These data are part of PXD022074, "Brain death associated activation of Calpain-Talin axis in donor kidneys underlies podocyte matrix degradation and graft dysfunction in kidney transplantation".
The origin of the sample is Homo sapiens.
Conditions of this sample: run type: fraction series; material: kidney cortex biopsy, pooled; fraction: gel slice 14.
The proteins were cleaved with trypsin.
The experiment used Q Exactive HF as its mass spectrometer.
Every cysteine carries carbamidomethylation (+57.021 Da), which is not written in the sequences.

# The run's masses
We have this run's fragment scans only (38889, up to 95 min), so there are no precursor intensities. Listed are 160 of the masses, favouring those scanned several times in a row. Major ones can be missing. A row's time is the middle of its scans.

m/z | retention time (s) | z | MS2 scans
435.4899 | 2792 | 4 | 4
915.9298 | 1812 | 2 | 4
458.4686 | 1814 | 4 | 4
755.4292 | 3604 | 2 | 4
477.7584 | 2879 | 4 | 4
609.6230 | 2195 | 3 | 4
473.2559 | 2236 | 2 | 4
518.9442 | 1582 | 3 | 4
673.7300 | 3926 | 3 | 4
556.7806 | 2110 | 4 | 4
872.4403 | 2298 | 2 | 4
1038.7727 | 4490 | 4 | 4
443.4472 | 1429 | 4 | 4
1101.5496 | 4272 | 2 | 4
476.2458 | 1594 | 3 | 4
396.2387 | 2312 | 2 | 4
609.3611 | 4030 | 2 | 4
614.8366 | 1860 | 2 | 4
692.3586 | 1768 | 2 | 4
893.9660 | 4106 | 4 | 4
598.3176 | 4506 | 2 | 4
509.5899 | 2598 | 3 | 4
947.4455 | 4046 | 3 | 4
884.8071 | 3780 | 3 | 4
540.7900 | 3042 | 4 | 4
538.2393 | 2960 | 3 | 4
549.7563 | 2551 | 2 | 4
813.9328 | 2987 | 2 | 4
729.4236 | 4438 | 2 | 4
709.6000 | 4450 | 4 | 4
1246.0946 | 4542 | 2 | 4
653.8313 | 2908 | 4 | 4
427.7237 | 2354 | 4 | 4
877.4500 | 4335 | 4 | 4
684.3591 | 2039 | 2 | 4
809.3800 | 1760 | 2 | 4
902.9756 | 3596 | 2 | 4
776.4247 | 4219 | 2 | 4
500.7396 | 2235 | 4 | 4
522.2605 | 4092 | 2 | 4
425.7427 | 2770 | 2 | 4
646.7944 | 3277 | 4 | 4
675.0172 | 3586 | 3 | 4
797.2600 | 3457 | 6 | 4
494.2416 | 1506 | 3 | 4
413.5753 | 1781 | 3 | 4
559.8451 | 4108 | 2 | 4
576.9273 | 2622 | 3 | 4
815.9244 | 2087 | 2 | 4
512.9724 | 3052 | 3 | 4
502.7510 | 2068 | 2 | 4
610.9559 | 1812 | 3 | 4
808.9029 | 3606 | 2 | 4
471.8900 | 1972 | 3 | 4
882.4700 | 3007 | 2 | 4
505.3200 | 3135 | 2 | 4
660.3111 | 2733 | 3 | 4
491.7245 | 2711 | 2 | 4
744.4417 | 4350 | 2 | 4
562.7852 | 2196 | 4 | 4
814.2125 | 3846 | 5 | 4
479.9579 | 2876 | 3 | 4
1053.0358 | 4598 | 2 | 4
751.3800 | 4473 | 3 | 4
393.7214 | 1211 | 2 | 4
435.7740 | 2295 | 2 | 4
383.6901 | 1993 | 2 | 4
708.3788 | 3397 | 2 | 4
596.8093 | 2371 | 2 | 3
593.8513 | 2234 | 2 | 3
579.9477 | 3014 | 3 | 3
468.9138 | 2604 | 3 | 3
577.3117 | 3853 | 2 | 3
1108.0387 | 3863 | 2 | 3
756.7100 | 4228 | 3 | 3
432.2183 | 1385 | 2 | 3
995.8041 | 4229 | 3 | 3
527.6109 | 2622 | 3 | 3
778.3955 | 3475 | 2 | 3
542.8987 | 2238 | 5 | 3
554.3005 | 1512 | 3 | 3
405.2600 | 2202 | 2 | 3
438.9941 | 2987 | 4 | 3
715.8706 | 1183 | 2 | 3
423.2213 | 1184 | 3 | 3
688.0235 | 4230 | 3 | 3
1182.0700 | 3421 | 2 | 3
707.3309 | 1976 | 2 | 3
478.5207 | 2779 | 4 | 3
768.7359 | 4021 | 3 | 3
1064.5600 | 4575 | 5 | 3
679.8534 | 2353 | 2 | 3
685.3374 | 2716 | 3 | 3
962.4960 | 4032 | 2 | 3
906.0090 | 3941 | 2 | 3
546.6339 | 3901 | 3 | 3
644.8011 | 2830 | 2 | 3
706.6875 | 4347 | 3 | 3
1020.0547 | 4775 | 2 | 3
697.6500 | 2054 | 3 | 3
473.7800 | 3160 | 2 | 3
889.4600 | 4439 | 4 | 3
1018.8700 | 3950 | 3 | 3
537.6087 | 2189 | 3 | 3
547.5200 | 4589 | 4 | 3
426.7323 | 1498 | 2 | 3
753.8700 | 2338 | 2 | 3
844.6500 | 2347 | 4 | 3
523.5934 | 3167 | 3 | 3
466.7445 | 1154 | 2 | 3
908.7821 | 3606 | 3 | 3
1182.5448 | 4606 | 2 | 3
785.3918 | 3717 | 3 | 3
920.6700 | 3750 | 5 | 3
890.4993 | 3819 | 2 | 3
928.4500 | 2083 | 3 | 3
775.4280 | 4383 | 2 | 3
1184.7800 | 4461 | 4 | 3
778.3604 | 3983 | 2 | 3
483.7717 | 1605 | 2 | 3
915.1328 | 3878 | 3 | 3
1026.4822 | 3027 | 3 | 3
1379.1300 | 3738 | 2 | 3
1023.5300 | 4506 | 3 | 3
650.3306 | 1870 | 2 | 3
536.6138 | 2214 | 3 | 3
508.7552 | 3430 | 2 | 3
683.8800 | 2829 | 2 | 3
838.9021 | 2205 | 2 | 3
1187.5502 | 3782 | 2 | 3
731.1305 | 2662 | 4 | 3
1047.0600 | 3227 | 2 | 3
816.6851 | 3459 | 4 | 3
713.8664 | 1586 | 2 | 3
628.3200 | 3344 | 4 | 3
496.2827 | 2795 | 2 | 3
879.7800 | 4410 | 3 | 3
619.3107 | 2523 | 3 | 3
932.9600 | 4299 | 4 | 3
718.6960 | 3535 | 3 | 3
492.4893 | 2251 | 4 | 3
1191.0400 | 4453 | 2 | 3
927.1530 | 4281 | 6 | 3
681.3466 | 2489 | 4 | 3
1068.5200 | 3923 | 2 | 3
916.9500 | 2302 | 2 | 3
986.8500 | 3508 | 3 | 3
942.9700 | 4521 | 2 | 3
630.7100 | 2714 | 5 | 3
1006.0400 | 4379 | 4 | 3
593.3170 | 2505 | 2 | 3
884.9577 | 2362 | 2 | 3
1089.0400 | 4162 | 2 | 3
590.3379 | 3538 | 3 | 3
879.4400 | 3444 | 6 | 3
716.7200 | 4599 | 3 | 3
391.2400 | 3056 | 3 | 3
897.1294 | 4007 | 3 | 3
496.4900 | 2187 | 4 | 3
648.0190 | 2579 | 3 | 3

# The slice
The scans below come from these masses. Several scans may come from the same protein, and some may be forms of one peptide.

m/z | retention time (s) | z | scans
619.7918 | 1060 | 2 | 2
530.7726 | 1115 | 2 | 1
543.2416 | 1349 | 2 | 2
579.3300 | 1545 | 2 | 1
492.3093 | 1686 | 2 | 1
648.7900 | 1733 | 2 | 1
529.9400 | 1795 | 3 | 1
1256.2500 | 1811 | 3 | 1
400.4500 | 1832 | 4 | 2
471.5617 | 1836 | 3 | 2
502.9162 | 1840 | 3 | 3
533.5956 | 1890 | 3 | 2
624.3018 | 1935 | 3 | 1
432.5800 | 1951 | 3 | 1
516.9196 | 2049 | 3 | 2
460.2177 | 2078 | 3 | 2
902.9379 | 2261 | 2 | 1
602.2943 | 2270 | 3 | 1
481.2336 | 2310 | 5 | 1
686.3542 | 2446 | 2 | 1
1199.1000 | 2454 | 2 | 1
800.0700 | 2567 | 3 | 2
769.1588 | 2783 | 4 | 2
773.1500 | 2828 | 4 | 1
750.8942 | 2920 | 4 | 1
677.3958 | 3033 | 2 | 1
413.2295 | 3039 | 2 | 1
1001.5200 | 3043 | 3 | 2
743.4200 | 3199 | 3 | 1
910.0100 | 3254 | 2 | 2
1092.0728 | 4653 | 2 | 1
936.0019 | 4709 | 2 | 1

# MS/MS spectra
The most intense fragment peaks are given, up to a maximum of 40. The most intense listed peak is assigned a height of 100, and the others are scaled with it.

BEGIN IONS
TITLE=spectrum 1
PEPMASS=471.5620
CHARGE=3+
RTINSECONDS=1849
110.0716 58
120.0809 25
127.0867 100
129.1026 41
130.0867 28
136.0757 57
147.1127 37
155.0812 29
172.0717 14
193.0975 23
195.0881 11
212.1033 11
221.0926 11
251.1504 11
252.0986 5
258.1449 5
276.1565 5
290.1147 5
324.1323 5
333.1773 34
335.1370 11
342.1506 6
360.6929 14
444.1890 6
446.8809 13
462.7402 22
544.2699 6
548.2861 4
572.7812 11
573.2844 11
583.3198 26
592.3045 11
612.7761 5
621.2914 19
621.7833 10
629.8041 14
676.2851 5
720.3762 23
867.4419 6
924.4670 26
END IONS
Fragment assignments: 110.07: Imm-H | 120.08: Imm-F | 127.09: a(2) | 129.10: y(1)-H2O | 130.09: y(1)-NH3 | 136.08: Imm-Y | 147.11: y(1) | 155.08: b(2) | 172.07: internal NG | 193.10: internal GY-CO | 195.09: internal HG | 212.10: internal PN | 221.09: internal GY | 251.15: internal HL | 252.10: b(3)-NH3 | 258.14: y(2)-H2O | 276.16: y(2) | 324.13: internal HGE | 333.18: y(3) | 335.14: internal NGY | 360.69: y(6) 2+ | 462.74: y(8) 2+ | 544.27: y(9) 2+ | 572.78: y(10) 2+ | 573.28: y(10) 2+ isotope | 583.32: y(5) | 621.29: y(11)-NH3 2+ | 629.80: y(11) 2+ | 720.38: y(6) | 867.44: y(7) | 924.47: y(8)
Best match: GPNGYGFHLHGEK
Estimated confidence: 99%

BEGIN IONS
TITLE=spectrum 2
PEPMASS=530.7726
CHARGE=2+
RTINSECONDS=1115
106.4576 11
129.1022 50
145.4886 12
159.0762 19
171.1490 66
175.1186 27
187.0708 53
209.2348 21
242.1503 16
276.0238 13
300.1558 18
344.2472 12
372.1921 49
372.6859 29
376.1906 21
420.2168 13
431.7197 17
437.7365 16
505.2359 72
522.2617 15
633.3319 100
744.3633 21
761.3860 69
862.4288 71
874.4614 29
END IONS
Fragment assignments: 159.08: a(2) | 175.12: y(1) | 187.07: b(2) | 242.15: internal IQ | 300.16: b(3) | 372.19: y(6)-H2O 2+ | 372.69: y(6)-NH3 2+ | 376.19: y(3) | 437.74: y(7) 2+ | 505.24: y(4) | 522.26: parent-NH3 2+ | 633.33: y(5) | 744.36: y(6)-NH3 | 761.39: y(6) | 874.46: y(7)
Best match: GEIQKENSR
Estimated confidence: 99%

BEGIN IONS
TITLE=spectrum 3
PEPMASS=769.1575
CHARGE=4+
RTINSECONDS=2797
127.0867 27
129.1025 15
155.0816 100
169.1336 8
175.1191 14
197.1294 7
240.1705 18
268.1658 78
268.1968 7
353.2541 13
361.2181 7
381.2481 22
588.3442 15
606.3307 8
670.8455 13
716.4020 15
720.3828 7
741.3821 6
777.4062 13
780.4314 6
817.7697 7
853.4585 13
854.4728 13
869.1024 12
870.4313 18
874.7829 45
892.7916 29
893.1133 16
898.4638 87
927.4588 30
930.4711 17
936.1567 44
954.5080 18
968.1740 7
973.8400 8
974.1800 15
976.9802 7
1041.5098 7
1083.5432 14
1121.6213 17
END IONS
Fragment assignments: 127.09: a(2) | 155.08: b(2) | 175.12: y(1) | 240.17: a(3) | 268.17: b(3) | 353.25: a(4) | 361.22: y(3) | 381.25: b(4) | 588.34: y(5) | 606.33: y(10) 2+ | 670.85: y(11) 2+ | 716.40: y(6) | 720.38: y(12) 2+ | 777.41: y(13) 2+ | 780.43: b(8) | 853.46: y(7) | 870.43: y(15) 2+ | 874.78: y(23) 3+ | 898.46: y(24) 3+ | 927.46: y(16) 2+ | 936.16: y(25) 3+ | 954.51: y(8) | 973.84: y(26) 3+ | 974.18: y(26) 3+ isotope | 976.98: y(17) 2+ | 1041.51: y(18) 2+ | 1083.54: y(9) | 1121.62: b(11)
Best match: [+26.0157]-AGLLAGDRLVEVNGENVEKETHQQVVSR
Estimated confidence: 90%

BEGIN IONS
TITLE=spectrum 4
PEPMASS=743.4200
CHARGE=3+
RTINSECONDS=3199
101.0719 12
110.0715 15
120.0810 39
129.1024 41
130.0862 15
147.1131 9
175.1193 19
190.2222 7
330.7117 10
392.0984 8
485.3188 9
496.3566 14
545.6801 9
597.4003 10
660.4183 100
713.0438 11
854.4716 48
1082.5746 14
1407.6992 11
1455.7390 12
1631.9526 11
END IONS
Fragment assignments: 101.07: Imm-Q | 120.08: Imm-F | 175.12: y(1) | 330.71: y(5) 2+ | 496.36: b(4) | 660.42: y(5) | 854.47: b(7) | 1082.57: b(9) | 1455.74: b(13)
Best match: RLIINEDLDSGTQIPFIKR
Estimated confidence: 90%

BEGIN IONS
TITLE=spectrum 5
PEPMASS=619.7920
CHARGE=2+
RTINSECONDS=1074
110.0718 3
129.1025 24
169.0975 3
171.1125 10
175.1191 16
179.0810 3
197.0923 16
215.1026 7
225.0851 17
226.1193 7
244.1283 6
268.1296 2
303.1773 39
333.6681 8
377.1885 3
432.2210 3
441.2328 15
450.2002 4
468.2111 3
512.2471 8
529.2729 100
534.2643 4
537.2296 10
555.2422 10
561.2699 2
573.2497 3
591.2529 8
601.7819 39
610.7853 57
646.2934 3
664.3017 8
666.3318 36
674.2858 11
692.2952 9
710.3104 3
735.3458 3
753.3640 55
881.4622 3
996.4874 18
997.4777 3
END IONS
Fragment assignments: 110.07: Imm-H | 175.12: y(1) | 215.10: a(2) | 225.09: b(2)-H2O | 244.13: internal DK | 303.18: y(2) | 333.67: y(5) 2+ | 377.19: y(6) 2+ | 432.22: y(3) | 441.23: y(7) 2+ | 468.21: b(4)-H2O | 512.25: y(4)-NH3 | 529.27: y(4) | 534.26: y(9) 2+ | 555.24: b(5)-H2O | 573.25: b(5) | 610.79: parent-H2O 2+ | 666.33: y(5) | 692.30: b(6)-H2O | 710.31: b(6) | 753.36: y(6) | 881.46: y(7) | 996.49: y(8)
Best match: [+42.0106]-EADKSHPEQR
Estimated confidence: 90%

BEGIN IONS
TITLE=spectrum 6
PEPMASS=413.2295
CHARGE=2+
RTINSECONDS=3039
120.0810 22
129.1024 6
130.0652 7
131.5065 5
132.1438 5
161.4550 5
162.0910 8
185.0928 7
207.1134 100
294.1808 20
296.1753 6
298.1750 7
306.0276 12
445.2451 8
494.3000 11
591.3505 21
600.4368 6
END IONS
Fragment assignments: 120.08: Imm-F | 129.10: y(1)-H2O | 185.09: internal PS | 207.11: a(2) | 294.18: y(2) | 296.18: y(5) 2+ | 298.18: internal PSI | 445.25: internal FPSI | 494.30: y(4) | 591.35: y(5)
Best match: SFPSIFK
Estimated confidence: 90%

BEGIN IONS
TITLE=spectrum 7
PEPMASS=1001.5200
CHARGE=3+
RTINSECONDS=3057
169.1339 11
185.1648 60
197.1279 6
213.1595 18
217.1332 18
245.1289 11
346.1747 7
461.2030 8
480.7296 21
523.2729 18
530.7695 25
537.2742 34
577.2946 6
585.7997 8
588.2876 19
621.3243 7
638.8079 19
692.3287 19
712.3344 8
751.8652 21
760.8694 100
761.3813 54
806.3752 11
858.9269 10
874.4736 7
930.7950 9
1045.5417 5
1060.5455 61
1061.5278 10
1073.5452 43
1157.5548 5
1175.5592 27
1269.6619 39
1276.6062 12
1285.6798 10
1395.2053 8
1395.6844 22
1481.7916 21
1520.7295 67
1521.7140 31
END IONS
Fragment assignments: 169.13: internal PV-CO | 185.16: a(2) | 197.13: internal PV | 213.16: b(2) | 245.13: y(2)-NH3 | 346.17: internal PFT | 461.20: internal PFTN[+0.9840] | 530.77: y(9) 2+ | 588.29: y(10) 2+ | 638.81: y(11) 2+ | 692.33: internal PSQEHL | 712.33: y(12) 2+ | 751.87: y(13)-H2O 2+ | 760.87: y(13) 2+ | 761.38: y(6) | 858.93: y(15) 2+ | 874.47: y(7) | 1060.55: y(9) | 1157.55: y(10)-H2O | 1175.56: y(10) | 1276.61: y(11) | 1285.68: b(12) | 1395.21: y(25) 2+ | 1481.79: b(14) | 1520.73: y(13)
Best match: VIPSQEHLNGPLPVPFTN[+0.9840]GEIQKENSR as its M+1 isotope
Estimated confidence: 90%

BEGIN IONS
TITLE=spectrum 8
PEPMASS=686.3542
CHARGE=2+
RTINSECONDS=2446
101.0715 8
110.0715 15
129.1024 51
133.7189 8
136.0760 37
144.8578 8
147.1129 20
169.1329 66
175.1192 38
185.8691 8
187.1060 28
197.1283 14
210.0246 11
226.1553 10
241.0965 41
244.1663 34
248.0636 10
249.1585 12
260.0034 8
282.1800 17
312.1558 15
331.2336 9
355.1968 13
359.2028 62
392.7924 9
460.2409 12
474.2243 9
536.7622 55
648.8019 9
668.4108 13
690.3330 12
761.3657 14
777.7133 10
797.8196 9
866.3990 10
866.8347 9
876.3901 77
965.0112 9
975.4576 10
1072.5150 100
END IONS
Fragment assignments: 129.10: y(1)-H2O | 147.11: y(1) | 169.13: internal PV-CO | 187.11: b(2) | 197.13: internal PV | 226.16: y(2)-H2O | 244.17: y(2) | 282.18: b(3)-H2O | 312.16: internal PVD | 355.20: y(3)-H2O | 460.24: y(4) | 536.76: y(10) 2+ | 690.33: y(6) | 761.37: y(7) | 876.39: y(8) | 975.46: y(9) | 1072.52: y(10)
Best match: VSIPVDATESEPK
Estimated confidence: 99%

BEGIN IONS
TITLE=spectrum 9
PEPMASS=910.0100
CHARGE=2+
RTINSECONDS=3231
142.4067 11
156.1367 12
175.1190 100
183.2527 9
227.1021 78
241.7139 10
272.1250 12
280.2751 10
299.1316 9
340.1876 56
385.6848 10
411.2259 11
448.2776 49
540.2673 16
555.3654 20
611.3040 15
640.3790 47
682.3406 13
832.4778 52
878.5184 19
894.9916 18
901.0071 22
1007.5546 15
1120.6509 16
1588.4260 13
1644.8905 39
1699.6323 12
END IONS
Fragment assignments: 175.12: y(1) | 227.10: b(2) | 272.13: internal AEA | 340.19: b(3) | 411.23: b(4) | 448.28: y(8) 2+ | 540.27: b(5) | 555.37: y(5) | 611.30: b(6) | 640.38: y(12) 2+ | 682.34: b(7) | 832.48: y(16) 2+ | 878.52: y(8)-NH3 | 901.01: parent-H2O 2+ | 1007.55: y(9)-NH3 | 1120.65: y(10)-NH3 | 1644.89: b(16)
Best match: [+26.0157]-EALAEAALESPRPALVR
Estimated confidence: 90%

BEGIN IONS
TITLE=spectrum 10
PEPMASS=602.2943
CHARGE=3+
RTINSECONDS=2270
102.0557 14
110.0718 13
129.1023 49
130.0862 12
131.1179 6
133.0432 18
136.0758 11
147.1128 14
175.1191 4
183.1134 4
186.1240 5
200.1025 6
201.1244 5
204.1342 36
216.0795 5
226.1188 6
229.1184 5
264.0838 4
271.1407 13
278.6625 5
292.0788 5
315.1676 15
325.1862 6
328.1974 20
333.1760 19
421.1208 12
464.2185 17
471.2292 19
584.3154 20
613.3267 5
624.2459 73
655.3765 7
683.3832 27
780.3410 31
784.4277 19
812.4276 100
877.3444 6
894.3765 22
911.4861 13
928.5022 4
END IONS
Fragment assignments: 102.06: Imm-E | 129.10: y(1)-H2O | 130.09: y(1)-NH3 | 133.04: Imm-C(cam) | 147.11: y(1) | 186.12: y(2)-H2O | 200.10: b(2) | 201.12: internal VE-CO | 204.13: y(2) | 229.12: internal VE | 264.08: internal CM-CO | 271.14: internal VNG | 292.08: internal CM | 315.17: y(3)-H2O | 333.18: y(3) | 421.12: internal CME | 464.22: y(4) | 471.23: b(4) | 584.32: b(5) | 624.25: y(5) | 683.38: b(6) | 780.34: y(7) | 784.43: a(7) | 812.43: b(7) | 877.34: y(8)-NH3 | 894.38: y(8) | 911.49: b(8)
Best match: AQDRIVEVNGVCMEGK
Estimated confidence: 99%

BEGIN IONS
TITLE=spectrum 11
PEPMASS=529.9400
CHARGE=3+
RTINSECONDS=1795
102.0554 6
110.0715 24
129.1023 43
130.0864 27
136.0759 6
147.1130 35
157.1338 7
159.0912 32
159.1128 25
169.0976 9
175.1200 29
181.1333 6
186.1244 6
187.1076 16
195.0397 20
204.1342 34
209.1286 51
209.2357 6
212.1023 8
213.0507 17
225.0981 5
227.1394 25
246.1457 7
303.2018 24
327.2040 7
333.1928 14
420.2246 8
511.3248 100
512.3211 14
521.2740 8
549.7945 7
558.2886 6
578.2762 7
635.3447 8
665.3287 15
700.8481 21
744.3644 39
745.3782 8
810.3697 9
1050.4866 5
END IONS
Fragment assignments: 102.06: Imm-E | 110.07: Imm-H | 129.10: y(1)-H2O | 130.09: y(1)-NH3 | 147.11: y(1) | 159.09: Imm-W | 159.11: a(2) | 169.10: b(2)-H2O | 187.11: b(2) | 333.19: y(2) | 420.22: y(3) | 521.27: y(4) | 665.33: y(11) 2+ | 700.85: y(12) 2+ | 744.36: y(13) 2+
Best match: VSAGTDRHELTSWK as its M+1 isotope
Estimated confidence: 99%

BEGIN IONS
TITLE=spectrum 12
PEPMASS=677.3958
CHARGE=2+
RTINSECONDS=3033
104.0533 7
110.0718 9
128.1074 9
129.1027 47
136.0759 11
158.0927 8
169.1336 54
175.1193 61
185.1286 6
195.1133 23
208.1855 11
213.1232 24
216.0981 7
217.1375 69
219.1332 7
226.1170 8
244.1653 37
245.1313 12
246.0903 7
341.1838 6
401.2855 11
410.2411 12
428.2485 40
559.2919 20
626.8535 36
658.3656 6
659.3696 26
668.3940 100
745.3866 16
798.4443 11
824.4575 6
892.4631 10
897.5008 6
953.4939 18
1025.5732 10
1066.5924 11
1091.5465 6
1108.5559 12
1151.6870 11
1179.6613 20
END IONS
Fragment assignments: 128.11: a(1) | 158.09: y(1)-NH3 | 175.12: y(1) | 185.13: a(2) | 195.11: b(2)-H2O | 213.12: b(2) | 401.29: y(3) | 659.37: y(5) | 668.39: parent-H2O 2+ | 798.44: y(6)-NH3 | 824.46: b(7) | 897.50: y(7)-NH3 | 953.49: b(8) | 1025.57: y(8)-NH3 | 1066.59: b(9) | 1179.66: b(10)
Best match: [+42.0106]-LGVQVREELLR
Estimated confidence: 70%
Lower-ranked matches: something else, probability 30%

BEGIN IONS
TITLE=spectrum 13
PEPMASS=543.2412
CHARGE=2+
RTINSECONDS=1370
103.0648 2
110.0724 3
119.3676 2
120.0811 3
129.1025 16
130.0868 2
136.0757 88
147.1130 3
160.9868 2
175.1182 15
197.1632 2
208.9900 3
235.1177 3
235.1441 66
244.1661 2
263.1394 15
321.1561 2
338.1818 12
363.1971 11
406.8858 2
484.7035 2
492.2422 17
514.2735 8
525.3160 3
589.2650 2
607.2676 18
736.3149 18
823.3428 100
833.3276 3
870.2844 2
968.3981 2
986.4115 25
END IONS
Fragment assignments: 136.08: Imm-Y | 175.12: y(1) | 235.14: a(2) | 263.14: b(2) | 363.20: y(3) | 484.70: y(8)-H2O 2+ | 492.24: y(4) | 589.27: y(5)-H2O | 607.27: y(5) | 736.31: y(6) | 823.34: y(7) | 968.40: y(8)-H2O | 986.41: y(8)
Best match: VYSEDETSR
Estimated confidence: 99%

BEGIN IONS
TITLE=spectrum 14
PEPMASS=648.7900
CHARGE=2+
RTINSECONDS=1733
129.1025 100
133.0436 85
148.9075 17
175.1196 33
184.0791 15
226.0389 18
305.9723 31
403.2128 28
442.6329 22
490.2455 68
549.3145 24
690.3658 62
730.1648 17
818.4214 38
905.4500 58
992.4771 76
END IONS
Fragment assignments: 133.04: Imm-C(cam) | 175.12: y(1) | 403.21: y(3) | 490.25: y(4) | 690.37: y(6) | 818.42: y(7) | 905.45: y(8) | 992.48: y(9)
Best match: SGCSSQSISPMR
Estimated confidence: 99%

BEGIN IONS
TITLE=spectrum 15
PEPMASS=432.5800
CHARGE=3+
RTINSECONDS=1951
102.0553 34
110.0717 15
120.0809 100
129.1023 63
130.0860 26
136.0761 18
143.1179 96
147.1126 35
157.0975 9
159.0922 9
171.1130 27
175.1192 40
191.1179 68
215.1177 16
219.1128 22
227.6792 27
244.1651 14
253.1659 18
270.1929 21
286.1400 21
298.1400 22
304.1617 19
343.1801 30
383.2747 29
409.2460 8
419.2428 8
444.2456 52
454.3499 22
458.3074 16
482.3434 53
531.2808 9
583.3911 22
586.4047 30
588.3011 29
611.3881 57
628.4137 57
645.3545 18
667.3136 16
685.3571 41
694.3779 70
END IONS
Fragment assignments: 102.06: Imm-E | 129.10: y(1)-H2O | 130.09: y(1)-NH3 | 147.11: y(1) | 253.17: b(2)-NH3 | 270.19: b(2) | 286.14: y(6)-NH3 2+ | 298.14: internal PAE | 343.18: y(7) 2+ | 383.27: b(3) | 444.25: y(4) | 454.35: a(4) | 482.34: b(4) | 531.28: y(5) | 583.39: a(5) | 588.30: y(6) | 611.39: b(5) | 685.36: y(7)
Best match: IRLVEPGSPAEK
Estimated confidence: 99%

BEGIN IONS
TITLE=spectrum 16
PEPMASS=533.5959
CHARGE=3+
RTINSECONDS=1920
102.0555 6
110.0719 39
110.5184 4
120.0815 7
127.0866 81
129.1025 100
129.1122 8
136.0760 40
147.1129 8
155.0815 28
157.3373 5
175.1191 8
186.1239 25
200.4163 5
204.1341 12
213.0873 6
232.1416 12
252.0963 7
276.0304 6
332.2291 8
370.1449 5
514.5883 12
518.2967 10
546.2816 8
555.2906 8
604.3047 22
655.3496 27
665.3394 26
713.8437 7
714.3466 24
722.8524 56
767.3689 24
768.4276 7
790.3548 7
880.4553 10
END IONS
Relative to scan 1, this peptide measures about 186.10 Da heavier. The peaks in common include that scan's b(2) and y(1). Moved by the same mass, divided by the ion's charge: that scan's y(11) 2+ to 722.85 (y(13) 2+ here).
Fragment assignments: 102.06: Imm-E | 110.07: Imm-H | 120.08: Imm-F | 127.09: a(2) | 129.10: y(1)-H2O | 136.08: Imm-Y | 147.11: y(1) | 155.08: b(2) | 186.12: y(2)-H2O | 204.13: y(2) | 213.09: internal PN[+0.9840] | 252.10: b(3)-H2O | 332.23: y(3) | 514.59: y(14) 3+ | 518.30: y(5) | 555.29: y(10) 2+ | 655.35: y(6) | 665.34: y(12) 2+ | 713.84: y(13)-H2O 2+ | 722.85: y(13) 2+
Best match: GPN[+0.9840]GYGFHLHGEKGK
Estimated confidence: 90%

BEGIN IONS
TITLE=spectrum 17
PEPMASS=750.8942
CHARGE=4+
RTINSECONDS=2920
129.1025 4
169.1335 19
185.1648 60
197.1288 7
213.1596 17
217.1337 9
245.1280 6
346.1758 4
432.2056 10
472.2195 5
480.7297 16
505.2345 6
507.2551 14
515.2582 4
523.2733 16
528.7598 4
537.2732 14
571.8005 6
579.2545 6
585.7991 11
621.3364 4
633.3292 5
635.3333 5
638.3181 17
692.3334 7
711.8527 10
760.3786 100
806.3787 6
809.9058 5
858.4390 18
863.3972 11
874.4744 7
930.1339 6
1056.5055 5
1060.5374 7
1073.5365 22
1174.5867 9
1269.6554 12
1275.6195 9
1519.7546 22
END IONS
Relative to scan 2, the neutral mass is about 1940.02 Da heavier. Shared peaks include that scan's y(4), y(5) and y(7).
Fragment assignments: 169.13: internal PV-CO | 185.16: a(2) | 197.13: internal PV | 213.16: b(2) | 217.13: internal PF-CO | 245.13: internal PF | 346.18: internal PFT | 505.23: y(4) | 507.26: y(13) 3+ | 579.25: internal PSQEH | 633.33: y(5) | 638.32: y(11) 2+ | 692.33: internal PSQEHL | 711.85: y(12) 2+ | 760.38: y(13) 2+ | 809.91: y(14) 2+ | 858.44: y(15) 2+ | 874.47: y(7) | 930.13: y(25) 3+ | 1060.54: y(9) | 1174.59: y(10) | 1275.62: y(11) | 1519.75: y(13)
Best match: VIPSQEHLNGPLPVPFTNGEIQKENSR
Estimated confidence: 90%

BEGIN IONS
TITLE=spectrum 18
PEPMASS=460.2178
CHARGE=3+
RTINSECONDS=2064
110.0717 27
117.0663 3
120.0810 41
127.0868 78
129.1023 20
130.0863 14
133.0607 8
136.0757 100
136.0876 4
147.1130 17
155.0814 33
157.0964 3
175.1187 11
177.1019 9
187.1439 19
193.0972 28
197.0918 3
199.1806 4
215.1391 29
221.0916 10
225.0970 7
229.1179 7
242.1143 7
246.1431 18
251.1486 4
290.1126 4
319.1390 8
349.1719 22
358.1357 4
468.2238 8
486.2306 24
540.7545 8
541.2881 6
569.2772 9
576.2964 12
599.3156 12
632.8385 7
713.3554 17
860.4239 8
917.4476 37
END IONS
Fragment assignments: 110.07: Imm-H | 120.08: Imm-F | 127.09: a(2) | 129.10: y(1)-H2O | 130.09: y(1)-NH3 | 136.08: Imm-Y | 147.11: y(1) | 155.08: b(2) | 193.10: internal GY-CO | 221.09: internal GY | 225.10: internal HS | 242.11: b(3) | 251.15: internal LH | 319.14: internal GFN | 349.17: y(3) | 468.22: y(4)-H2O | 486.23: y(4) | 540.75: y(9) 2+ | 599.32: y(5) | 713.36: y(6) | 860.42: y(7) | 917.45: y(8)
Best match: GPSGYGFNLHSDK
Estimated confidence: 99%

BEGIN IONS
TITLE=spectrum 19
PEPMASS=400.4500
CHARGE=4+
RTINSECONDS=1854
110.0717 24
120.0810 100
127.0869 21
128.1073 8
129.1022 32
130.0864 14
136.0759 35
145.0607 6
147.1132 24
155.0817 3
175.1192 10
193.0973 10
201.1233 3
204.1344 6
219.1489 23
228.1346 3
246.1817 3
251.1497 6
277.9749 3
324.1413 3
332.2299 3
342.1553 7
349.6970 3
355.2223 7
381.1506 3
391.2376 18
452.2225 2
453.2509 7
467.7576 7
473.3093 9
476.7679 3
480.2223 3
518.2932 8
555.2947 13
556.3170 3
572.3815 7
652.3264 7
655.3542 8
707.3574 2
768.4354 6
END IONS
Same neutral mass as scan 16, in a different charge state. The peaks in common include scan 16's b(2), y(1), y(2), y(3), y(5), y(6) and y(10) 2+.
Fragment assignments: 110.07: Imm-H | 120.08: Imm-F | 127.09: a(2) | 129.10: y(1)-H2O | 130.09: y(1)-NH3 | 136.08: Imm-Y | 147.11: y(1) | 155.08: b(2) | 204.13: y(2) | 251.15: internal HL | 332.23: y(3) | 342.16: internal GFH | 452.22: internal HGEK | 453.25: y(8) 2+ | 518.29: y(5) | 555.29: y(10) 2+ | 655.35: y(6) | 768.44: y(7)
Best match: GPN[+0.9840]GYGFHLHGEKGK
Estimated confidence: 80%
Lower-ranked matches: GPNGYGFHLHGEKGK as its M+1 isotope, probability 10%
The 1 Da shift has two readings: isotope or deamidation.

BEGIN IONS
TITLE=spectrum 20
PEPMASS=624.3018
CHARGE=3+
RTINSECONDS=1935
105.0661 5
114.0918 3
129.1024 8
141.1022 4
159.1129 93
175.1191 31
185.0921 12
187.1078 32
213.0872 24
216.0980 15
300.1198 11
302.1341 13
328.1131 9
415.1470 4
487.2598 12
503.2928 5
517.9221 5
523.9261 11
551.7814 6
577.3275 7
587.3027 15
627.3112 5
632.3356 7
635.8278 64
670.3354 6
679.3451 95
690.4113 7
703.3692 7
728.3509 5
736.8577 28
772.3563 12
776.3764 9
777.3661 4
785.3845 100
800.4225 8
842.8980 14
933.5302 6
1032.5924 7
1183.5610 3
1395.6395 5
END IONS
Fragment assignments: 159.11: a(2) | 175.12: y(1) | 185.09: internal SP | 187.11: b(2) | 213.09: internal DP | 216.10: internal ASG | 300.12: internal PDS | 302.13: b(3) | 328.11: internal DPD | 415.15: internal DPDS | 487.26: y(9) 2+ | 523.93: y(15) 3+ | 551.78: y(10) 2+ | 587.30: y(11) 2+ | 627.31: y(12)-NH3 2+ | 635.83: y(12) 2+ | 670.34: y(13)-H2O 2+ | 679.35: y(13) 2+ | 728.35: y(14)-NH3 2+ | 736.86: y(14) 2+ | 776.38: y(15)-H2O 2+ | 785.38: y(15) 2+ | 842.90: y(16) 2+
Best match: SVDPDSPAEASGLRAQDR
Estimated confidence: 99%

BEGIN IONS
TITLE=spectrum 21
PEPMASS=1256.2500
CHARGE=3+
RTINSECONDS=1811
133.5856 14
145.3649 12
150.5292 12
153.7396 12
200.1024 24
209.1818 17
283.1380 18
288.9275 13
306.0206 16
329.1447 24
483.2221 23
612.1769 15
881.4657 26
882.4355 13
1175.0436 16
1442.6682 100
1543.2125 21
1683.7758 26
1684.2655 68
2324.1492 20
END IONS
Fragment assignments: 200.10: b(2) | 283.14: internal PGQ | 329.14: b(3) | 483.22: internal PGQAE | 881.47: y(7) | 1175.04: y(21) 2+ | 1543.21: y(29) 2+ | 1684.27: y(32) 2+
Best match: AQEAPGQAEPPAAAEVQGAGNEN[+0.9840]EPREADKSHPEQR
Estimated confidence: 20%
Lower-ranked matches: AQEAPGQAEPPAAAEVQGAGN[+0.9840]ENEPREADKSHPEQR, probability 20%; AQEAPGQAEPPAAAEVQGAGNENEPREADKSHPEQ[+0.9840]R, probability 5%; something else, probability 55%
These differ only in where the modification sits.

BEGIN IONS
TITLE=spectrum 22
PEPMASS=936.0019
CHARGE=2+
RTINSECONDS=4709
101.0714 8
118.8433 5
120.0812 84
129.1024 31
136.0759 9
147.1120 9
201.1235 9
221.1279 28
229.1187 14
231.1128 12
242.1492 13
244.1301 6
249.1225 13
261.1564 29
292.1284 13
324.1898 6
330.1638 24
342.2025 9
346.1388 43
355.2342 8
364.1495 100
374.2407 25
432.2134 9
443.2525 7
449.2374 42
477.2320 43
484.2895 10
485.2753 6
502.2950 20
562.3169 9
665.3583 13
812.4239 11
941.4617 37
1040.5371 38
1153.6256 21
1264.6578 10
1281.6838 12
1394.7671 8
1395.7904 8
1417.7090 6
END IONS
Fragment assignments: 101.07: Imm-Q | 120.08: Imm-F | 129.10: y(1)-H2O | 136.08: Imm-Y | 147.11: y(1) | 201.12: internal DL-CO | 221.13: a(2) | 229.12: internal DL | 231.11: b(2)-H2O | 242.15: internal IQ | 244.13: y(2)-NH3 | 249.12: b(2) | 261.16: y(2) | 292.13: internal YQ | 330.16: internal TDL | 342.20: internal DLI | 346.14: b(3)-H2O | 355.23: internal LIQ | 364.15: b(3) | 374.24: y(3) | 449.24: a(4) | 477.23: b(4) | 484.29: y(4)-H2O | 485.28: y(4)-NH3 | 502.30: y(4) | 665.36: y(5) | 812.42: y(6) | 941.46: y(7) | 1040.54: y(8) | 1153.63: y(9) | 1264.66: y(10)-NH3 | 1281.68: y(10) | 1394.77: y(11)
Best match: FTDLIQLVEFYQLNK
Estimated confidence: 99%

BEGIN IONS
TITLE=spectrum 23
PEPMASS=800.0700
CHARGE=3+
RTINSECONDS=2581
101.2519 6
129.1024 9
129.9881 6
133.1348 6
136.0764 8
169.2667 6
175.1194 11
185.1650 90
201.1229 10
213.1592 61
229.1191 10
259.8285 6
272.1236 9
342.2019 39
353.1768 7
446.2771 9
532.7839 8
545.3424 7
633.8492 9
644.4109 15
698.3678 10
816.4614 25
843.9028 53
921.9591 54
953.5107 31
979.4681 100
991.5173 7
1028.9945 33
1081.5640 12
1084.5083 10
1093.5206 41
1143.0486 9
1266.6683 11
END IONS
Fragment assignments: 175.12: y(1) | 185.17: a(2) | 201.12: internal VE-CO | 213.16: b(2) | 229.12: internal VE | 272.12: internal VN[+0.9840]G | 342.20: b(3) | 446.28: y(4) | 532.78: y(10)-NH3 2+ | 545.34: y(5) | 633.85: y(12) 2+ | 644.41: y(6) | 698.37: y(13) 2+ | 816.46: y(8) | 843.90: y(15) 2+ | 921.96: y(17) 2+ | 953.51: y(9) | 979.47: y(18) 2+ | 1028.99: y(19) 2+ | 1081.56: y(10) | 1084.51: y(20)-H2O 2+ | 1093.52: y(20) 2+ | 1143.05: y(21) 2+ | 1266.67: y(12)
Best match: IVEVN[+0.9840]GVCMEGKQHGDVVSAIR
Estimated confidence: 99%

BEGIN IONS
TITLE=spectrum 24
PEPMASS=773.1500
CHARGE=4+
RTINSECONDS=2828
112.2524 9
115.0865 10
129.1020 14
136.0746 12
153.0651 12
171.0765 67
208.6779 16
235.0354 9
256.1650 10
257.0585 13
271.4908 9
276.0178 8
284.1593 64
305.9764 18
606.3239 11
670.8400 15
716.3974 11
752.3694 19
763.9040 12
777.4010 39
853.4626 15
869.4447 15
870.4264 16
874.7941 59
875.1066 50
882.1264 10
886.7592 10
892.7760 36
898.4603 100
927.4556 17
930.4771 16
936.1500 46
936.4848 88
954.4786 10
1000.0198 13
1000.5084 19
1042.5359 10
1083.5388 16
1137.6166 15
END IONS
Fragment assignments: 153.07: b(2)-H2O | 171.08: b(2) | 256.17: a(3) | 284.16: b(3) | 606.32: y(10) 2+ | 670.84: y(11) 2+ | 716.40: y(6) | 777.40: y(13) 2+ | 853.46: y(7) | 870.43: y(15) 2+ | 874.79: y(23) 3+ | 898.46: y(24) 3+ | 927.46: y(16) 2+ | 936.15: y(25) 3+ | 936.48: y(8)-H2O | 1083.54: y(9) | 1137.62: b(11)
Best match: [+42.0106]-AGLLAGDRLVEVNGENVEKETHQQVVSR
Estimated confidence: 35%
Lower-ranked matches: something else, probability 65%

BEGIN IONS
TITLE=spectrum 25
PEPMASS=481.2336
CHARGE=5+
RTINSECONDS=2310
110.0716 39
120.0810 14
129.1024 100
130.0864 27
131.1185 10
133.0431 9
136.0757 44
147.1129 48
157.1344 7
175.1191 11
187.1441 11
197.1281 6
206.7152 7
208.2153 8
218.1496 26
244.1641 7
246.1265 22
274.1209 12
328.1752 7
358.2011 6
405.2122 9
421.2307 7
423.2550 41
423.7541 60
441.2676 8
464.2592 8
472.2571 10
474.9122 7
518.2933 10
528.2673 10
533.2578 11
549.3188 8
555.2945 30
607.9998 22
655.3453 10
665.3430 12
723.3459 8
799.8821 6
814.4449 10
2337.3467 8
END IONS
Against scan 16, the neutral mass is about 803.37 Da heavier. Recurring here: scan 16's y(1), y(5), y(6), y(10) 2+ and y(12) 2+.
Fragment assignments: 110.07: Imm-H | 120.08: Imm-F | 129.10: y(1)-H2O | 130.09: y(1)-NH3 | 133.04: Imm-C(cam) | 136.08: Imm-Y | 147.11: y(1) | 246.13: a(2) | 274.12: b(2) | 328.18: y(6) 2+ | 518.29: y(5) | 555.29: y(10) 2+ | 655.35: y(6) | 665.34: y(12) 2+ | 799.88: y(15) 2+
Best match: LCCLEKGPN[+0.9840]GYGFHLHGEKGK
Estimated confidence: 90%

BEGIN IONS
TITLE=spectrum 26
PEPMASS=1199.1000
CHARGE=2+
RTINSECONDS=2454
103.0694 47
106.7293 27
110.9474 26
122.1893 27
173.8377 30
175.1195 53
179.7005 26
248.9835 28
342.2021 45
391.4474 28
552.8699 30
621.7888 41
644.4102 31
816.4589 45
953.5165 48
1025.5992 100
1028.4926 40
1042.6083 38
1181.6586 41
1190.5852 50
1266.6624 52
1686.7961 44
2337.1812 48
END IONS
Relative to scan 23, the neutral mass is about 1.00 Da lighter. The peaks in common include scan 23's b(3), y(1), y(6), y(8) and y(9).
Fragment assignments: 175.12: y(1) | 342.20: b(3) | 644.41: y(6) | 816.46: y(8) | 953.52: y(9) | 1190.59: parent-NH3 2+ | 1686.80: y(15)
Best match: IVEVNGVCMEGKQHGDVVSAIR
Estimated confidence: 90%

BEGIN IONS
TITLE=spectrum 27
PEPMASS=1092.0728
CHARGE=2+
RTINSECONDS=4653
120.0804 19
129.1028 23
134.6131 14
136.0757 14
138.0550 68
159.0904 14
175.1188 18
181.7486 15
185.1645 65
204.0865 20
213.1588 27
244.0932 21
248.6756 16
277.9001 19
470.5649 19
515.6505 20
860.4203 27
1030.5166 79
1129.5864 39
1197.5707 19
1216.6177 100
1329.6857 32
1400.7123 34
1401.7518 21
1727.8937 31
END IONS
Fragment assignments: 159.09: Imm-W | 175.12: y(1) | 185.16: a(2) | 213.16: b(2) | 244.09: internal EN | 860.42: y(7) | 1030.52: y(9) | 1129.59: y(10) | 1216.62: y(11) | 1329.69: y(12) | 1727.89: y(16)
Best match: VIENPTEALSVAVEEGLAWR
Estimated confidence: 90%

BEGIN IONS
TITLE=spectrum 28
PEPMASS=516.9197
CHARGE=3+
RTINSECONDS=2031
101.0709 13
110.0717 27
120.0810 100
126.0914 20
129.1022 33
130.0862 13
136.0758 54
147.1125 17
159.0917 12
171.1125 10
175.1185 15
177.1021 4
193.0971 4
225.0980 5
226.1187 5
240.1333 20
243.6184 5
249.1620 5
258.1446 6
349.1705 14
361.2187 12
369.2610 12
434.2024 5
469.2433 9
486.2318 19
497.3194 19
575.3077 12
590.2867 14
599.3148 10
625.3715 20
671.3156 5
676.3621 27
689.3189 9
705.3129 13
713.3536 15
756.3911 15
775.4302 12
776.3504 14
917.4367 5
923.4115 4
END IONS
Compared with scan 18, this peptide measures about 170.11 Da heavier. Shared peaks include scan 18's y(1), y(3), y(4), y(5), y(6) and y(8).
Fragment assignments: 110.07: Imm-H | 120.08: Imm-F | 129.10: y(1)-H2O | 130.09: y(1)-NH3 | 136.08: Imm-Y | 147.11: y(1) | 171.11: b(1) | 225.10: internal HS | 226.12: b(5)-H2O 2+ | 243.62: y(4) 2+ | 349.17: y(3) | 469.24: b(5) | 486.23: y(4) | 599.31: y(5) | 671.32: b(7)-H2O | 689.32: b(7) | 713.35: y(6) | 917.44: y(8)
Best match: [+42.0106]-KGPSGYGFNLHSDK
Estimated confidence: 85%
Lower-ranked matches: something else, probability 15%

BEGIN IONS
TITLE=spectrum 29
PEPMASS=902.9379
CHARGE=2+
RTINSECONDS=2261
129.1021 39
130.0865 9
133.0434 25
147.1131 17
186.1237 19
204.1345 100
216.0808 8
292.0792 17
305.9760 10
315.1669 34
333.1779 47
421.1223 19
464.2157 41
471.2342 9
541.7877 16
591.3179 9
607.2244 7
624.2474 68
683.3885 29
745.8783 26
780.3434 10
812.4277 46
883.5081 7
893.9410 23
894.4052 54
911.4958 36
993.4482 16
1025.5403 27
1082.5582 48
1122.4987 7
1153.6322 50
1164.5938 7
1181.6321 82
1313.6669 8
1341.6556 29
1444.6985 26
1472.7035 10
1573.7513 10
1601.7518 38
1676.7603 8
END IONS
Same neutral mass as scan 10, at another charge and at about the same time. Shared peaks include scan 10's b(7), b(8), y(1), y(2), y(3), y(4), y(5) and y(7).
Fragment assignments: 129.10: y(1)-H2O | 130.09: y(1)-NH3 | 133.04: Imm-C(cam) | 147.11: y(1) | 186.12: y(2)-H2O | 204.13: y(2) | 292.08: internal CM | 315.17: y(3)-H2O | 333.18: y(3) | 421.12: internal CME | 464.22: y(4) | 471.23: b(4) | 541.79: b(10) 2+ | 591.32: b(11) 2+ | 607.22: y(5)-NH3 | 624.25: y(5) | 683.39: b(6) | 745.88: y(13) 2+ | 780.34: y(7) | 812.43: b(7) | 883.51: a(8) | 893.94: parent-H2O 2+ | 911.50: b(8) | 993.45: y(9) | 1025.54: b(9) | 1082.56: b(10) | 1122.50: y(10) | 1153.63: a(11) | 1164.59: b(11)-NH3 | 1181.63: b(11) | 1313.67: a(12) | 1341.66: b(12) | 1444.70: a(13) | 1472.70: b(13) | 1573.75: a(14) | 1601.75: b(14)
Best match: AQDRIVEVNGVCMEGK
Estimated confidence: 99%

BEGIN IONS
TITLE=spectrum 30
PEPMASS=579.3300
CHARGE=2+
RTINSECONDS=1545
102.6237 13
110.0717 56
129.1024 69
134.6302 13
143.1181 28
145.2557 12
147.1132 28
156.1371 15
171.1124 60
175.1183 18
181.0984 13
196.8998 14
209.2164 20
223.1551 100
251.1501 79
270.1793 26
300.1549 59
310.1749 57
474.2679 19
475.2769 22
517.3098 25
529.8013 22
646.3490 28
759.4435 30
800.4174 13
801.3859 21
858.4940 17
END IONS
Fragment assignments: 129.10: y(1)-H2O | 143.12: a(2) | 147.11: y(1) | 171.11: b(2) | 300.15: b(3) | 517.31: y(6) | 529.80: y(11) 2+ | 646.35: y(7) | 759.44: y(8) | 858.49: y(9)
Best match: VAEVLEGKGAGK
Estimated confidence: 99%

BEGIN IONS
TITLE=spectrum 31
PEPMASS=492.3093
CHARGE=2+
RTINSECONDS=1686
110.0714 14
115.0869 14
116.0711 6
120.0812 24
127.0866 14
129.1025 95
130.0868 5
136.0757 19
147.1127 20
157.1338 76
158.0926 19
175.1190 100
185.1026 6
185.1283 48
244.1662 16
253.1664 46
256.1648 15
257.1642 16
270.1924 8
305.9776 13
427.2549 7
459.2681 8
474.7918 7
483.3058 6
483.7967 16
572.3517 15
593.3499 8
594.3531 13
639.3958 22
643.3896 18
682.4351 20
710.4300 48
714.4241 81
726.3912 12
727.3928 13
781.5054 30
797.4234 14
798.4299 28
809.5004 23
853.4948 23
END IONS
Fragment assignments: 157.13: internal AL-CO | 158.09: y(1)-NH3 | 175.12: y(1) | 185.13: internal AL | 253.17: b(2)-NH3 | 256.16: internal AAL | 257.16: y(2)-NH3 | 270.19: b(2) | 427.25: y(8)-NH3 2+ | 459.27: y(4) | 483.31: parent-H2O 2+ | 483.80: parent-NH3 2+ | 572.35: y(5) | 639.40: b(6) | 643.39: y(6) | 682.44: a(7) | 710.43: b(7) | 714.42: y(7) | 781.51: a(8) | 809.50: b(8) | 853.49: y(8)-NH3
Best match: IRAALNAVR
Estimated confidence: 99%

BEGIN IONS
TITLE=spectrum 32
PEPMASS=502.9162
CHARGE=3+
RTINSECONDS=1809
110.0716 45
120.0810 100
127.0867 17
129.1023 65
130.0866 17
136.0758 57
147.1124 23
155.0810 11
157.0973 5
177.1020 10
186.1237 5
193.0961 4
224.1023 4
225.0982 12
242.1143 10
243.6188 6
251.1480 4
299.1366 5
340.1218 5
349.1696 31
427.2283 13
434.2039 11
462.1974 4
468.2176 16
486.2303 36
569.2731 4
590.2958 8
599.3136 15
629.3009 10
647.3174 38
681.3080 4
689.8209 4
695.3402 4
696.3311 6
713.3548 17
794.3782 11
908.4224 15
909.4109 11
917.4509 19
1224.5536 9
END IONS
Against scan 28, this peptide measures about 42.01 Da lighter. Recurring here: scan 28's y(1), y(3), y(4), y(4) 2+, y(5), y(6) and y(8). Moved by the same mass: that scan's b(5) to 427.23, b(7) to 647.32.
Fragment assignments: 110.07: Imm-H | 120.08: Imm-F | 127.09: internal GP-CO | 129.10: y(1)-H2O | 130.09: y(1)-NH3 | 136.08: Imm-Y | 147.11: y(1) | 155.08: internal GP | 186.12: b(2) | 224.10: internal GPS-H2O | 225.10: internal HS | 242.11: internal GPS | 243.62: y(4) 2+ | 251.15: internal LH | 299.14: internal GPSG | 340.12: internal HSD | 349.17: y(3) | 427.23: b(5) | 462.20: internal PSGYG | 468.22: y(4)-H2O | 486.23: y(4) | 569.27: y(10) 2+ | 590.30: b(6) | 599.31: y(5) | 629.30: b(7)-H2O | 647.32: b(7) | 681.31: y(13)-NH3 2+ | 689.82: y(13) 2+ | 695.34: y(6)-H2O | 696.33: y(6)-NH3 | 713.35: y(6) | 794.38: b(8) | 908.42: b(9) | 917.45: y(8) | 1224.55: y(11)
Best match: KGPSGYGFNLHSDK
Estimated confidence: 99%

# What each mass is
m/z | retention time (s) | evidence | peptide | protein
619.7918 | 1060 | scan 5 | [+42.0106]-EADKSHPEQR | NHERF1
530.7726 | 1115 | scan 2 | GEIQKENSR | NHERF1
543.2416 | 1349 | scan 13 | VYSEDETSR | GRB14
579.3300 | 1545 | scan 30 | VAEVLEGKGAGK | AARSD1
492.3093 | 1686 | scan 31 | IRAALNAVR | NHERF1
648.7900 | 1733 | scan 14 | SGCSSQSISPMR | GRB14
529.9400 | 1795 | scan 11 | VSAGTDRHELTSWK as its M+1 isotope | ARB2A
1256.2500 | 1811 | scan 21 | AQEAPGQAEPPAAAEVQGAGNEN[+0.9840]EPREADKSHPEQR (only a guess) | NHERF1, if the peptide is right
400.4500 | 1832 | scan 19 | GPN[+0.9840]GYGFHLHGEKGK (uncertain) | NHERF1
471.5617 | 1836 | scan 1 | GPNGYGFHLHGEK | NHERF1
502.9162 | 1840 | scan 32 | KGPSGYGFNLHSDK | NHERF1
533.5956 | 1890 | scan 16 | GPN[+0.9840]GYGFHLHGEKGK | NHERF1
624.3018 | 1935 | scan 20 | SVDPDSPAEASGLRAQDR | NHERF1
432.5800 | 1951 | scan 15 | IRLVEPGSPAEK | NHERF1
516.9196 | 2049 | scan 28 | [+42.0106]-KGPSGYGFNLHSDK | NHERF1
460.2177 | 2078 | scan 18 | GPSGYGFNLHSDK | NHERF1
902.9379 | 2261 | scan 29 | AQDRIVEVNGVCMEGK | NHERF1
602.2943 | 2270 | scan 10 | AQDRIVEVNGVCMEGK | NHERF1
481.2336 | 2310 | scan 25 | LCCLEKGPN[+0.9840]GYGFHLHGEKGK | NHERF1
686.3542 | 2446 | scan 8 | VSIPVDATESEPK | ARB2A
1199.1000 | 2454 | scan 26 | IVEVNGVCMEGKQHGDVVSAIR | NHERF1
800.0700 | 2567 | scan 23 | IVEVN[+0.9840]GVCMEGKQHGDVVSAIR | NHERF1
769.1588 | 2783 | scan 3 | [+26.0157]-AGLLAGDRLVEVNGENVEKETHQQVVSR | NHERF1
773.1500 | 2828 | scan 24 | [+42.0106]-AGLLAGDRLVEVNGENVEKETHQQVVSR (only a guess) | NHERF1, if the peptide is right
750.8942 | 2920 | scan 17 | VIPSQEHLNGPLPVPFTNGEIQKENSR | NHERF1
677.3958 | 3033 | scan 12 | [+42.0106]-LGVQVREELLR (uncertain) | NHERF1, if the peptide is right
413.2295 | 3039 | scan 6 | SFPSIFK | ARB2A
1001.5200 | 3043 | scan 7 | VIPSQEHLNGPLPVPFTN[+0.9840]GEIQKENSR as its M+1 isotope | NHERF1
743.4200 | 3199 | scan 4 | RLIINEDLDSGTQIPFIKR | ARB2A
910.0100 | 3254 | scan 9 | [+26.0157]-EALAEAALESPRPALVR | NHERF1
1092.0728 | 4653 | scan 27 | VIENPTEALSVAVEEGLAWR | GRB14
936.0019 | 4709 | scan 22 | FTDLIQLVEFYQLNK | GRB14

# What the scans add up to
- Scans 1, 2, 3, 5, 7, 9, 10, 15, 16, 17, 18, 19, 20, 23, 25, 26, 28, 29, 31 and 32: 15 peptides of Na(+)/H(+) exchange regulatory cofactor NHE-RF1 (NHERF1, O14745). These scans cover residues 14-34, 39-87, 139-148, 159-172, 181-220 and 244-287 of its 358 residues. Scans 12, 21 and 24 may belong here too.
- Scans 4, 6, 8 and 11: 4 peptides of Cotranscriptional regulator ARB2A (ARB2A, Q8WUF8). These scans cover residues 122-134, 168-186 and 367-387 of its 416 residues.
- Scans 13, 14, 22 and 27: 4 peptides of Growth factor receptor-bound protein 14 (GRB14, Q14449). These scans cover residues 112-120, 358-369, 388-407 and 510-524 of its 540 residues.